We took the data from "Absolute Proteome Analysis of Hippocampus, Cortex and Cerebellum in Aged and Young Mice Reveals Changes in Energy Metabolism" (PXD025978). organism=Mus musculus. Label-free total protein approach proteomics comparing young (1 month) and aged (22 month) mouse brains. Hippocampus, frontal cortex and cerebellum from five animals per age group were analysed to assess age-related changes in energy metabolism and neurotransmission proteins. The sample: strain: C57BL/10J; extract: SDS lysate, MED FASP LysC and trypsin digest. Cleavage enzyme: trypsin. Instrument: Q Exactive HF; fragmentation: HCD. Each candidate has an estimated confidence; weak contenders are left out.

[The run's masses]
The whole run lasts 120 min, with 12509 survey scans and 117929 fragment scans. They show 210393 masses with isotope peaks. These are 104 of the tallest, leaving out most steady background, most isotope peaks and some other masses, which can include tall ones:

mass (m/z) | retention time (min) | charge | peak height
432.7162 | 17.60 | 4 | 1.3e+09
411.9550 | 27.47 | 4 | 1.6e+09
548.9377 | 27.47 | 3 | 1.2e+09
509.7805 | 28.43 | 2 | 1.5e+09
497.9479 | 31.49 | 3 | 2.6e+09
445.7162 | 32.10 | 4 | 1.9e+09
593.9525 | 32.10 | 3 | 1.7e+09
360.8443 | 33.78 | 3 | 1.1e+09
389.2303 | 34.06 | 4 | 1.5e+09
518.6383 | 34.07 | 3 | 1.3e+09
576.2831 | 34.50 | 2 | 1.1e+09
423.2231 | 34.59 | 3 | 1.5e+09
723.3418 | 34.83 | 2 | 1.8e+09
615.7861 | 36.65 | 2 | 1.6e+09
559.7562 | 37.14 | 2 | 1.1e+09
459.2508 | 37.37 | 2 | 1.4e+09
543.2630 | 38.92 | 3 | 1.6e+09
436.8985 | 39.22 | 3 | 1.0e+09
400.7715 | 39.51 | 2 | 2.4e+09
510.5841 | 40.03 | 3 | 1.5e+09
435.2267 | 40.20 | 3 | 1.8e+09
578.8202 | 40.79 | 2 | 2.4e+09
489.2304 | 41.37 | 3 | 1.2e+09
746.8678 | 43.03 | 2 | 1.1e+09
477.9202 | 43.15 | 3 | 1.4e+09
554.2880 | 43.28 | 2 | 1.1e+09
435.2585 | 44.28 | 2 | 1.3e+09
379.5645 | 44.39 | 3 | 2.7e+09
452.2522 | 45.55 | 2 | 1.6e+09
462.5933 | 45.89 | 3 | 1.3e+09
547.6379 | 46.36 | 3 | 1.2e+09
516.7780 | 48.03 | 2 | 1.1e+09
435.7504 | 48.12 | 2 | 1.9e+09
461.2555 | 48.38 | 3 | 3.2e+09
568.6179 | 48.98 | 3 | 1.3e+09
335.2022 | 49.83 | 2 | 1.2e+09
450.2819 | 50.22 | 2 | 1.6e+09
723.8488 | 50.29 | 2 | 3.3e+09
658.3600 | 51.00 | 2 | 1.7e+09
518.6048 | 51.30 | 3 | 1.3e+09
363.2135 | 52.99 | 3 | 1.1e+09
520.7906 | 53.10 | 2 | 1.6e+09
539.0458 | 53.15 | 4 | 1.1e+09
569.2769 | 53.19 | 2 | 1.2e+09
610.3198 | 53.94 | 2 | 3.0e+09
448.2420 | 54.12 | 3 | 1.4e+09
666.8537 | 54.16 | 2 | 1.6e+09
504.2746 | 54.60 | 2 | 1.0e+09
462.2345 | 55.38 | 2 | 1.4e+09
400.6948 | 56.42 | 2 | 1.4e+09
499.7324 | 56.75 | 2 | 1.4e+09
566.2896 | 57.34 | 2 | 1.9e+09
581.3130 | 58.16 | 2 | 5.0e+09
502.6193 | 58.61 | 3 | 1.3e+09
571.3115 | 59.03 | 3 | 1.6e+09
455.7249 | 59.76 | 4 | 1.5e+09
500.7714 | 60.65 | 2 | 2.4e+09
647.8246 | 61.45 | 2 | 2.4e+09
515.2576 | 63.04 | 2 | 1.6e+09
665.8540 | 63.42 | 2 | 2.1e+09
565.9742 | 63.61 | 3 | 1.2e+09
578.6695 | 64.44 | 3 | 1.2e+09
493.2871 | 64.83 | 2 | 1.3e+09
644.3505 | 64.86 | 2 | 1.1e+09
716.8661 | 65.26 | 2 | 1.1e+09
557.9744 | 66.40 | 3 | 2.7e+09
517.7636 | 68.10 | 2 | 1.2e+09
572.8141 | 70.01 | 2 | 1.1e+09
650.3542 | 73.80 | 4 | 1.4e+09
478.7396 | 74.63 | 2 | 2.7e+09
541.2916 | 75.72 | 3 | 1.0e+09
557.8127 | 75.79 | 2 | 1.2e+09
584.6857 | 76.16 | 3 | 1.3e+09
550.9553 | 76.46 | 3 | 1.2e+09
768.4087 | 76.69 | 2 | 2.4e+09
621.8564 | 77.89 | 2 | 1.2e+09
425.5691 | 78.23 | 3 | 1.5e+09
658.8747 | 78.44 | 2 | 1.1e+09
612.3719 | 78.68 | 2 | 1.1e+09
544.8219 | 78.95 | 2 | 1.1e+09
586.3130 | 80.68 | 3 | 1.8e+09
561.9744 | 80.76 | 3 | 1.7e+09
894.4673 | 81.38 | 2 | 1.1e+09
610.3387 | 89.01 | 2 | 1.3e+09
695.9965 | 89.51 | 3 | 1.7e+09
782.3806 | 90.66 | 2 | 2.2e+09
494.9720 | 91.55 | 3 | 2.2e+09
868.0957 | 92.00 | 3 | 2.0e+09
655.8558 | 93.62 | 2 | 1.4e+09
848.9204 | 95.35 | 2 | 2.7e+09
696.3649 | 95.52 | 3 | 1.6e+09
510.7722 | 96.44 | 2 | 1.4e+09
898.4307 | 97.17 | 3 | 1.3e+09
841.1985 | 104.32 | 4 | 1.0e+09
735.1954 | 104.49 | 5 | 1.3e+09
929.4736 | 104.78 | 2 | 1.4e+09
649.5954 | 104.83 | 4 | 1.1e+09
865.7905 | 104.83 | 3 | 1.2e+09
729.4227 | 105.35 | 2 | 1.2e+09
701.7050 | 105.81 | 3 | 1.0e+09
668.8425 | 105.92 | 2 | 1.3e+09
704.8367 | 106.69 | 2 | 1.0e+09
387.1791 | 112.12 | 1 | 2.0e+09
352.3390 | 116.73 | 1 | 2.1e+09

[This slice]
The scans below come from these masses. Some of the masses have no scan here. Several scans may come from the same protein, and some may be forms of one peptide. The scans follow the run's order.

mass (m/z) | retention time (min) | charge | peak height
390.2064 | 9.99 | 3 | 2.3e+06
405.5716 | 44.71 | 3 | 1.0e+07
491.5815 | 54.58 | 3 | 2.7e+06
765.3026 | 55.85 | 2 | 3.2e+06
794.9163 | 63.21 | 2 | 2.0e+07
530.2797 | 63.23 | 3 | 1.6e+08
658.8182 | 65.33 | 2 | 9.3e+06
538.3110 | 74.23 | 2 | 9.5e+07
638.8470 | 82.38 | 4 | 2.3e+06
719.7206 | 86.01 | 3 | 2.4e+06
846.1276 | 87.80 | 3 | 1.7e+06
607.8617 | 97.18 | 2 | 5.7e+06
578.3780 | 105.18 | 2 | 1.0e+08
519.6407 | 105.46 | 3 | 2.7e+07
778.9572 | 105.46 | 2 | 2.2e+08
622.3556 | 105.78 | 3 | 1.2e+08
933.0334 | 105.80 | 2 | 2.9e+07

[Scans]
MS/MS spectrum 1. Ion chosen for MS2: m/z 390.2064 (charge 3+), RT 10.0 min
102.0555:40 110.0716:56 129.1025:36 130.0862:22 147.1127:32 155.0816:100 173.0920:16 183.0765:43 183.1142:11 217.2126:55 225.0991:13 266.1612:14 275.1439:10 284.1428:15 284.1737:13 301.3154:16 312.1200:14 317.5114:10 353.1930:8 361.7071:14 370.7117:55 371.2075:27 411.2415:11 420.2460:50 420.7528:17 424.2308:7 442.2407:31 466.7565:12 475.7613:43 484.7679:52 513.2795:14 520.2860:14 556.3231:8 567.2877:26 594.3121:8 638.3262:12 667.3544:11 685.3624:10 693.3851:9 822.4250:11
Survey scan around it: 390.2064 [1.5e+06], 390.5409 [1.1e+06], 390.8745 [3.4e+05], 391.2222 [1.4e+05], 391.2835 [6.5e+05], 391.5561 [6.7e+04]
Ion assignments: y1+ +K = 147.11, y2+ +H = 284.17, y3+ +S = 371.21, y4+ +A = 442.24, y5+ +A = 513.28, y7++ +RA = 370.71, y8++ +V = 420.25, y9++ +E = 484.77, y10++ +A = 520.29, y1-H2O+ = 129.10, y1-NH3+ = 130.09, y2-H2O+ = 266.16, y3-H2O+ = 353.19, y4-H2O+ = 424.23, y7-H2O++ = 361.71, y8-H2O++ = 411.24, y9-H2O++ = 475.76, b2-H2O+ = 183.08, b3-H2O+ = 312.12, b5-H2O+ = 567.29, b6-H2O+ = 638.33, a1+ = 102.06, a2+ = 173.09, int(SH) = 225.10, H immonium = 110.07
Sequence: EAEVRAAASHK (confident, 99%)

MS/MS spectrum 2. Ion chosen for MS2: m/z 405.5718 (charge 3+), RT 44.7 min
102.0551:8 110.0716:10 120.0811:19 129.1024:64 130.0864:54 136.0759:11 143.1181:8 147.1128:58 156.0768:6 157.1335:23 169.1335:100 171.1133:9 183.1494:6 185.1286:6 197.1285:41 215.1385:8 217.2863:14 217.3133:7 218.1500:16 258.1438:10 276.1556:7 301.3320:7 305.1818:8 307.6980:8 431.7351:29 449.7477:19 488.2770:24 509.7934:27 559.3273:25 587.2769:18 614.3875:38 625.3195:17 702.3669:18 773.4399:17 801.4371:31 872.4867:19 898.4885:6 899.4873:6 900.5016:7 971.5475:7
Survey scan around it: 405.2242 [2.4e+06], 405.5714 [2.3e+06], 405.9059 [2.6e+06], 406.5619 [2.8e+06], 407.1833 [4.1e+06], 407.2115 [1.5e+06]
Ion assignments: y1+ +K = 147.11, y2+ +A = 218.15, y9++ = 509.79, y10++ +V = 559.33, b2+ +PV = 197.13, b8+ = 898.49, b8++ = 449.75, y1-H2O+ = 129.10, y1-NH3+ = 130.09, a2+ = 169.13, int(VA-CO) = 143.12, int(VA) = 171.11, F immonium = 120.08, b8+ isotope = 899.49
Sequence: PVANVRFNVAK (confident, 99%)

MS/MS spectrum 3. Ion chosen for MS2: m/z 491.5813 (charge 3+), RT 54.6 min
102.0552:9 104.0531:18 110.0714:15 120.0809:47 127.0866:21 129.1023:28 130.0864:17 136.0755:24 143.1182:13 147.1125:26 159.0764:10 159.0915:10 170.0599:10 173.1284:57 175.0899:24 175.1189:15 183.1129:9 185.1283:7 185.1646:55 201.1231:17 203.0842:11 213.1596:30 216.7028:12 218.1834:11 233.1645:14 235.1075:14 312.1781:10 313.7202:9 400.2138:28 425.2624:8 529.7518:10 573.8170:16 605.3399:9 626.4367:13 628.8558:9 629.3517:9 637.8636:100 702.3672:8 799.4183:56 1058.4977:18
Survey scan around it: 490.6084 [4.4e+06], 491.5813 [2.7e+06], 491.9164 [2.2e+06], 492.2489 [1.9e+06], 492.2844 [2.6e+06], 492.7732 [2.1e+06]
Ion assignments: y1+ +R = 175.12, y2+ +H = 312.18, y3+ +L = 425.26, y5+ +NY = 702.37, y6+ +P = 799.42, y6++ = 400.21, y9+ +SGD = 1058.50, y9++ = 529.75, b2+ +VL = 213.16, a2+ = 185.16, M immonium = 104.05, H immonium = 110.07, Y immonium = 136.08
Sequence: VLAMSGDPNYLHR (confident, 99%)

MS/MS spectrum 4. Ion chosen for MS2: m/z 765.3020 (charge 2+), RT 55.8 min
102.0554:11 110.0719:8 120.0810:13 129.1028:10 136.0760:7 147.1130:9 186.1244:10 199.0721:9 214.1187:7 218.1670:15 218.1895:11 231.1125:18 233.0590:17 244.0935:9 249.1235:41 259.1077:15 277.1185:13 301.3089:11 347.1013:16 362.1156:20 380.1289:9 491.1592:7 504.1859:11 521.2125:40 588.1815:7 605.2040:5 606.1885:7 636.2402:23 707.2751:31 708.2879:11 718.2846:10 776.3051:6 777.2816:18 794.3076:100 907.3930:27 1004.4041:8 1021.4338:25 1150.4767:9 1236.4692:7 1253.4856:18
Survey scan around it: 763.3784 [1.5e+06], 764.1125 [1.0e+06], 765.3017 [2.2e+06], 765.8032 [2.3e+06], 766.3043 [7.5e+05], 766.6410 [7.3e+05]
Ion assignments: y4+ = 521.21, y5+ +D = 636.24, y6+ +A = 707.28, y7+ +S = 794.31, y8+ +L = 907.39, y9+ +N = 1021.43, y10+ +E = 1150.48, y11+ +C = 1253.49, b2+ +EF = 277.12, b3+ +C = 380.13, y2-H2O+ = 244.09, y4-NH3+ = 504.19, y7-NH3+ = 777.28, y9-NH3+ = 1004.40, y11-NH3+ = 1236.47, b2-H2O+ = 259.11, b3-H2O+ = 362.12, b4-H2O+ = 491.16, b5-H2O+ = 605.20, b5-NH3+ = 606.19, b6-H2O+ = 718.28, a1+ = 102.06, a2+ = 249.12, int(CE) = 233.06, int(CEN) = 347.10, F immonium = 120.08
Sequence: EFCENLSADCREN (confident, 99%)

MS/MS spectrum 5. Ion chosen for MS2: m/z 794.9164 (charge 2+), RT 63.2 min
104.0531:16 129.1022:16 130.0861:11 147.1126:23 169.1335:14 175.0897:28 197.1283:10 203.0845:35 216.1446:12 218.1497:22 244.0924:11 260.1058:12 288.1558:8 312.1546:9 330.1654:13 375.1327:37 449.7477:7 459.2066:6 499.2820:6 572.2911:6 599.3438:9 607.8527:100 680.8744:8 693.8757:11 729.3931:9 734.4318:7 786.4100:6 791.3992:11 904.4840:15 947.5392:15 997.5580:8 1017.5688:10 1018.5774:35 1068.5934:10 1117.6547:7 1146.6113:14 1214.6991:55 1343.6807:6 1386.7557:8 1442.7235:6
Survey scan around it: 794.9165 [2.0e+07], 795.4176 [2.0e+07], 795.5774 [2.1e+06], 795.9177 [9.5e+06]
Ion assignments: y1+ +K = 147.11, y2+ +A = 218.15, y6+ = 734.43, y8+ +NV = 947.54, y9+ +A = 1018.58, y10+ +V = 1117.65, y11+ +P = 1214.70, y11++ = 607.85, y13+ +GD = 1386.76, y13++ = 693.88, y14++ +A = 729.39, b2+ +MA = 203.08, b3+ +G = 260.11, b4+ +D = 375.13, b14+ = 1442.72, y1-H2O+ = 129.10, y1-NH3+ = 130.09, y11-NH3++ = 599.34, a2+ = 175.09, p-NH3++ = 786.41, int(PV-CO) = 169.13, int(PV) = 197.13, int(AGD) = 244.09, int(DPV) = 312.15, M immonium = 104.05
Sequence: MAGDPVANVRFNVAK (confident, 99%)

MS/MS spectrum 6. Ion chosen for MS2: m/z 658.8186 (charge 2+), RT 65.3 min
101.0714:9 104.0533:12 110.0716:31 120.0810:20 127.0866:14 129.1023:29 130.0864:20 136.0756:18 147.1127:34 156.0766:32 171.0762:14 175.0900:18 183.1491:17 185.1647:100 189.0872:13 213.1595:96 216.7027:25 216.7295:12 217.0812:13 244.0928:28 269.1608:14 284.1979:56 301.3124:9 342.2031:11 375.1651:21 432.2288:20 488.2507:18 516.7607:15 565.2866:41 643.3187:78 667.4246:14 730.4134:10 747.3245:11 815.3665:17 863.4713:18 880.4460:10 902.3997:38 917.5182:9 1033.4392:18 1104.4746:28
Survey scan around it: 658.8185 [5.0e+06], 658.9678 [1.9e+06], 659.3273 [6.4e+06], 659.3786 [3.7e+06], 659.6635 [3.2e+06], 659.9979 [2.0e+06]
Relative to scan 3, this peptide measures about 156.10 Da lighter. Shared peaks include scan 3's b2+. Shifted by that mass: scan 3's y2+ to 156.08 (y1+ here), y3+ to 269.16 (y2+ here), y6+ to 643.32 (y5+ here), y9+ to 902.40 (y8+ here).
Ion assignments: y1+ +H = 156.08, y2+ +L = 269.16, y5+ +PNY = 643.32, y7+ +GD = 815.37, y8+ +S = 902.40, y9+ +M = 1033.44, y10+ +A = 1104.47, b2+ +VL = 213.16, b3+ +A = 284.20, a2+ = 185.16, int(PNY) = 375.17, int(PNYL) = 488.25, M immonium = 104.05, H immonium = 110.07, Y immonium = 136.08
Sequence: VLAMSGDPNYLH (confident, 99%)

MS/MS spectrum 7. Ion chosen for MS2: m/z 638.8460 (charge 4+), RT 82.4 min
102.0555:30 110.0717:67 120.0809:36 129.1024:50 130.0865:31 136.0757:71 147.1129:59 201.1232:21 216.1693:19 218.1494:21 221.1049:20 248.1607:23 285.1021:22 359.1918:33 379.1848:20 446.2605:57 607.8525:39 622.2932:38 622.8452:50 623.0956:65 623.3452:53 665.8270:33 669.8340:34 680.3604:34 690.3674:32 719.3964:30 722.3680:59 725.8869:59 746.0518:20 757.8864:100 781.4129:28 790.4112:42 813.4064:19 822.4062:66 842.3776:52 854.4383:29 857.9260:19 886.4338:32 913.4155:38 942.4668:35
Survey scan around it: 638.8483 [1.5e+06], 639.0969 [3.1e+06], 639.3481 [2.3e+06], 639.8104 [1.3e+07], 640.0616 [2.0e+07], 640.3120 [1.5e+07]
Relative to scan 5, the neutral mass is about 963.54 Da heavier. Shared peaks include that scan's y1+, y2+ and y11++.
Ion assignments: y1+ +K = 147.11, y2+ +A = 218.15, y11++ = 607.85, b2+ +HM(ox) = 285.10, b12++ = 669.83, b20+++ = 746.05, y1-H2O+ = 129.10, y1-NH3+ = 130.09, y2-NH3+ = 201.12, b2-CH4SO+ = 221.10, p-CH4SO++++ = 622.85, H immonium = 110.07, F immonium = 120.08, p-CH4SO++++ isotope = 623.10, p-CH4SO++++ 2nd isotope = 623.35
Sequence: HM(ox)LPTVLRMAGDPVANVRFNVAK (possible, 55%)

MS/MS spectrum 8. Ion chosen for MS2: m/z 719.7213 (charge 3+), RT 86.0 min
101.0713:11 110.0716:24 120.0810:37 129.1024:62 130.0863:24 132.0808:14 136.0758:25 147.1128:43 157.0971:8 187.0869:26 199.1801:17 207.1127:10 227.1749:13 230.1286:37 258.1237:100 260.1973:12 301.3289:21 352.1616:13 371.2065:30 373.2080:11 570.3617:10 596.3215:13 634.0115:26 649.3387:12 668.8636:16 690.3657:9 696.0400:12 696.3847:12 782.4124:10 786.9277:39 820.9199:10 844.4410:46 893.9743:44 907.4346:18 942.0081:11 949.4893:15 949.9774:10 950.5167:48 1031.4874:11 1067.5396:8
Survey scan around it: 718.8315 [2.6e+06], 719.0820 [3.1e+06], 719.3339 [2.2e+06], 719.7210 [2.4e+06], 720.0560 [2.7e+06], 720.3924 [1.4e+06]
Ion assignments: y1+ +K = 147.11, y2+ +L = 260.20, y12++ = 668.86, y14++ +HV = 786.93, y15++ +D = 844.44, y16++ +V = 893.97, y16+++ = 596.32, y17++ +L = 950.52, y17+++ = 634.01, y18+++ +W = 696.04, b2+ +AW = 258.12, b3+ +L = 371.21, b17++ = 949.49, y1-H2O+ = 129.10, y1-NH3+ = 130.09, y17-NH3++ = 942.01, a2+ = 230.13, int(VDH) = 352.16, H immonium = 110.07, Y immonium = 136.08
Sequence: AWLVDHVYAIREAATSNLK (probable, 90%)

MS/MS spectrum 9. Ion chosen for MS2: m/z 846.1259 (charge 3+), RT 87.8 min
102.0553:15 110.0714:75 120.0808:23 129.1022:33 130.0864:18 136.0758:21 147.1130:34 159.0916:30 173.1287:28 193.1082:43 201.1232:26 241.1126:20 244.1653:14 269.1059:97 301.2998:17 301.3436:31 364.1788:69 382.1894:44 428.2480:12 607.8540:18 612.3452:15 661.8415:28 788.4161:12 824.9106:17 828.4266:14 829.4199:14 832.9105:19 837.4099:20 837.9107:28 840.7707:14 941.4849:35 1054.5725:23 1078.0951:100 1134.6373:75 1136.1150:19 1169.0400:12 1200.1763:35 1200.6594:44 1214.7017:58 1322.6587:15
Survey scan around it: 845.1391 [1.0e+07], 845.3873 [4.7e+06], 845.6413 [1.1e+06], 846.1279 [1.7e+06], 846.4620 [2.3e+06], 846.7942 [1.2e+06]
Relative to scan 5, the neutral mass is about 947.54 Da heavier. Recurring here: that scan's y1+, y11+ and y11++. Shifted by that mass: that scan's b4+ to 1322.66 (b12+ here).
Ion assignments: y1+ +K = 147.11, y11+ = 1214.70, y11++ = 607.85, y20++ = 1078.10, y21++ +L = 1134.64, b2+ +HM = 269.11, b3+ +L = 382.19, b12+ = 1322.66, b12++ = 661.84, y1-H2O+ = 129.10, y1-NH3+ = 130.09, y2-NH3+ = 201.12, b3-H2O+ = 364.18, a2+ = 241.11, H immonium = 110.07, F immonium = 120.08
Sequence: HMLPTVLRMAGDPVANVRFNVAK (possible, 60%)

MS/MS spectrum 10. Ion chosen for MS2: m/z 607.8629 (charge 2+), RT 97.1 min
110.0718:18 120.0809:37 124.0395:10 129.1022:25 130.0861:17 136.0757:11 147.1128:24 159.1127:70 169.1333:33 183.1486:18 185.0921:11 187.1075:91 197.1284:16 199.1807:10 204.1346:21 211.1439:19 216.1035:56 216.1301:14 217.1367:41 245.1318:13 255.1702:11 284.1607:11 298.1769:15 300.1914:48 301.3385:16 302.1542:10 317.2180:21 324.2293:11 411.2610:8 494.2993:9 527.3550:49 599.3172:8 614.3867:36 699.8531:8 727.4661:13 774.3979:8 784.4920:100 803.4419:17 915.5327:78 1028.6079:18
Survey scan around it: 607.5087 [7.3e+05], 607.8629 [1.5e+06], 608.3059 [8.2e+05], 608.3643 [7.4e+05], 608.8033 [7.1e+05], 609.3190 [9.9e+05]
Ion assignments: y1+ +K = 147.11, y2+ +G = 204.13, y3+ +L = 317.22, y5+ +PI = 527.36, y6+ +S = 614.39, y7+ +L = 727.47, y8+ +G = 784.49, y9+ +M = 915.53, y10+ +I = 1028.61, b2+ +SV = 187.11, b3+ +I = 300.19, y1-H2O+ = 129.10, y1-NH3+ = 130.09, a2+ = 159.11, int(PI-CO) = 183.15, int(SP) = 185.09, int(PI) = 211.14, int(IM-CO) = 217.14, int(IM) = 245.13, int(LSP) = 298.18, int(IMG) = 302.15, int(PIL) = 324.23, int(LSPI) = 411.26
Sequence: SVIMGLSPILGK (confident, 99%)

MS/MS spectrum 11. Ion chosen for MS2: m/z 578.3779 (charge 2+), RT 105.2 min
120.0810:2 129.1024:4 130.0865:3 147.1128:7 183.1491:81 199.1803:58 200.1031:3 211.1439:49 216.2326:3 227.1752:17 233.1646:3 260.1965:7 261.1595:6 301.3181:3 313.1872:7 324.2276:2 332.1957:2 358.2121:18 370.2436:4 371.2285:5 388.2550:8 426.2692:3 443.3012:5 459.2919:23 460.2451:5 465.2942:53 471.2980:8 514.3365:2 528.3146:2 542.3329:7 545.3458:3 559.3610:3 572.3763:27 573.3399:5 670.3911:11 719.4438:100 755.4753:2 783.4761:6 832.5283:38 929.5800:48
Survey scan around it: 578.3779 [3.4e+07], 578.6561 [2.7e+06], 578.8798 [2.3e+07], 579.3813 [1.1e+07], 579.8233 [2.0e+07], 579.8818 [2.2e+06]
Ion assignments: y1+ +K = 147.11, y2+ +L = 260.20, y3+ +Q = 388.26, y4+ +A = 459.29, y5+ +L = 572.38, y6+ +F = 719.44, y7+ +L = 832.53, y8+ +P = 929.58, y8++ = 465.29, b2+ +LL = 227.18, b3+ +P = 324.23, y1-H2O+ = 129.10, y1-NH3+ = 130.09, y3-H2O+ = 370.24, y3-NH3+ = 371.23, a2+ = 199.18, int(LP-CO) = 183.15, int(AQ) = 200.10, int(LP) = 211.14, int(LF-CO) = 233.16, int(LF) = 261.16, int(LAQ) = 313.19, int(FLA) = 332.20, int(PLF) = 358.21, int(LAQL) = 426.27, int(LPLF) = 471.30, int(PLFLA) = 542.33, int(PLFLAQ) = 670.39, F immonium = 120.08
Sequence: LLPLFLAQLK (confident, 99%)

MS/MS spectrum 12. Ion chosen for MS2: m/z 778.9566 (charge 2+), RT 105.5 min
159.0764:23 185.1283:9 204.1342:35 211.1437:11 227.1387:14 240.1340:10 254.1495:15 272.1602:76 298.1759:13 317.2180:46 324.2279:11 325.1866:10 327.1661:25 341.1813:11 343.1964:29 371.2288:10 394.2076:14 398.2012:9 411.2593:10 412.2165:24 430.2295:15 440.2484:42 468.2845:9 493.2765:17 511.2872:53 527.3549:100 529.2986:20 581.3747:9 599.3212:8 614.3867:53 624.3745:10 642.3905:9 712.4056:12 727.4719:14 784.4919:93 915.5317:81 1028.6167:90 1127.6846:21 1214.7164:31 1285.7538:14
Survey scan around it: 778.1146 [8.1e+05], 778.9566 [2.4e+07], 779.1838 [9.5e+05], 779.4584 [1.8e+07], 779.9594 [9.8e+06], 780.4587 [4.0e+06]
Compared with scan 10, the neutral mass is about 342.19 Da heavier. Shared peaks include that scan's y2+, y3+, y5+, y6+, y7+, y8+, y9+ and y10+. Moved by the same mass: that scan's b2+ to 529.30 (b6+ here).
Ion assignments: y2+ +GK = 204.13, y3+ +L = 317.22, y5+ +PI = 527.35, y6+ +S = 614.39, y7+ +L = 727.47, y8+ +G = 784.49, y9+ +M = 915.53, y10+ +I = 1028.62, y11+ +V = 1127.68, y12+ +S = 1214.72, y13+ +A = 1285.75, b2+ +SA = 159.08, b3+ +L = 272.16, b4+ +A = 343.20, b5+ +S = 430.23, b6+ +V = 529.30, b3-H2O+ = 254.15, b4-H2O+ = 325.19, b5-H2O+ = 412.22, b6-H2O+ = 511.29, b7-H2O+ = 624.37, int(AL) = 185.13, int(PI) = 211.14, int(LSP) = 298.18, int(PIL) = 324.23, int(LASV) = 371.23, int(LSPI) = 411.26
Sequence: SALASVIMGLSPILGK (confident, 99%)

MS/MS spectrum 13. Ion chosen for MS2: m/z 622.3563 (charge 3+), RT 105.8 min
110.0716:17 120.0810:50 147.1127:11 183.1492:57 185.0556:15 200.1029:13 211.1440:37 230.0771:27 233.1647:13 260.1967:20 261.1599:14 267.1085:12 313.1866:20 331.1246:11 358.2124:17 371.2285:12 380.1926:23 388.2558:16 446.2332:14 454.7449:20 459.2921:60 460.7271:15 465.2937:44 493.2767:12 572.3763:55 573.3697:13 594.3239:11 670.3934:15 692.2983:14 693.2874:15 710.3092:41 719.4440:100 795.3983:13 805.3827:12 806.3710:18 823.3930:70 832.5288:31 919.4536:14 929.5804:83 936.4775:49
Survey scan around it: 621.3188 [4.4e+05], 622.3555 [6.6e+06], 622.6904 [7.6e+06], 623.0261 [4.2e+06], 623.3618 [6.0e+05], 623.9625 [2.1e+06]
Compared with scan 11, the neutral mass is about 709.31 Da heavier. Shared peaks include that scan's y2+, y3+, y4+, y5+, y6+, y7+, y8+ and y8++. Shifted by that mass: scan 11's b2+ to 936.48 (b8+ here).
Ion assignments: y1+ +K = 147.11, y2+ +L = 260.20, y3+ +Q = 388.26, y4+ +A = 459.29, y5+ +L = 572.38, y6+ +F = 719.44, y7+ +L = 832.53, y8+ +P = 929.58, y8++ = 465.29, b2+ +DN = 230.08, b3+ +T = 331.12, b6+ +IEH = 710.31, b7+ +L = 823.39, b8+ +L = 936.48, y3-NH3+ = 371.23, b6-H2O+ = 692.30, b6-NH3+ = 693.29, b7-H2O+ = 805.38, b7-NH3+ = 806.37, b8-NH3+ = 919.45, a7+ = 795.40, int(LP-CO) = 183.15, int(AQ) = 200.10, int(LP) = 211.14, int(LF-CO) = 233.16, int(LF) = 261.16, int(EH) = 267.11, int(LAQ) = 313.19, int(PLF) = 358.21, int(IEH) = 380.19, int(IEHL) = 493.28, int(PLFLAQ) = 670.39, H immonium = 110.07, F immonium = 120.08
Sequence: DNTIEHLLPLFLAQLK (confident, 99%)

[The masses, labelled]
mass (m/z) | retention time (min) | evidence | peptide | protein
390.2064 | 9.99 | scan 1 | EAEVRAAASHK | Ppp2r1a
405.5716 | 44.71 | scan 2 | PVANVRFNVAK | Ppp2r1a
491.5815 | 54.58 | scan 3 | VLAMSGDPNYLHR | Ppp2r1a
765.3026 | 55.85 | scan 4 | EFCENLSADCREN | Ppp2r1a
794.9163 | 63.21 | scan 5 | MAGDPVANVRFNVAK | Ppp2r1a
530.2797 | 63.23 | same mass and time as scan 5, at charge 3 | MAGDPVANVRFNVAK | Ppp2r1a
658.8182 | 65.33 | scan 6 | VLAMSGDPNYLH | Ppp2r1a
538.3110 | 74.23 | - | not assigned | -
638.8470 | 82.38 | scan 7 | HM(ox)LPTVLRMAGDPVANVRFNVAK (uncertain) | Ppp2r1a, if the peptide is right
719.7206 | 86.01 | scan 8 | AWLVDHVYAIREAATSNLK | Ppp2r1a
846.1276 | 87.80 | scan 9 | HMLPTVLRMAGDPVANVRFNVAK (uncertain) | Ppp2r1a, if the peptide is right
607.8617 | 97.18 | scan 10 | SVIMGLSPILGK | Ppp2r1a
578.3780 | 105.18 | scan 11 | LLPLFLAQLK | Ppp2r1a (or a close relative)
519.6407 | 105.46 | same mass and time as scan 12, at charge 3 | SALASVIMGLSPILGK | Ppp2r1a
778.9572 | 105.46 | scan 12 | SALASVIMGLSPILGK | Ppp2r1a
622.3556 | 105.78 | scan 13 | DNTIEHLLPLFLAQLK | Ppp2r1a
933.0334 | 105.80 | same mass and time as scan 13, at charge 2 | DNTIEHLLPLFLAQLK | Ppp2r1a

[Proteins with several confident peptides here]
- Scans 1, 2, 3, 4, 5, 6, 8, 10, 11, 12 and 13: 11 peptides of Serine/threonine-protein phosphatase 2A 65 kDa regulatory subunit A alpha isoform (Ppp2r1a, Q76MZ3). These scans cover residues 295-305, 308-320, 343-374, 449-467, 486-498 and 528-542 of its 589 residues. 1 of the peptides could also come from a close relative. Scans 7 and 9 may belong here too.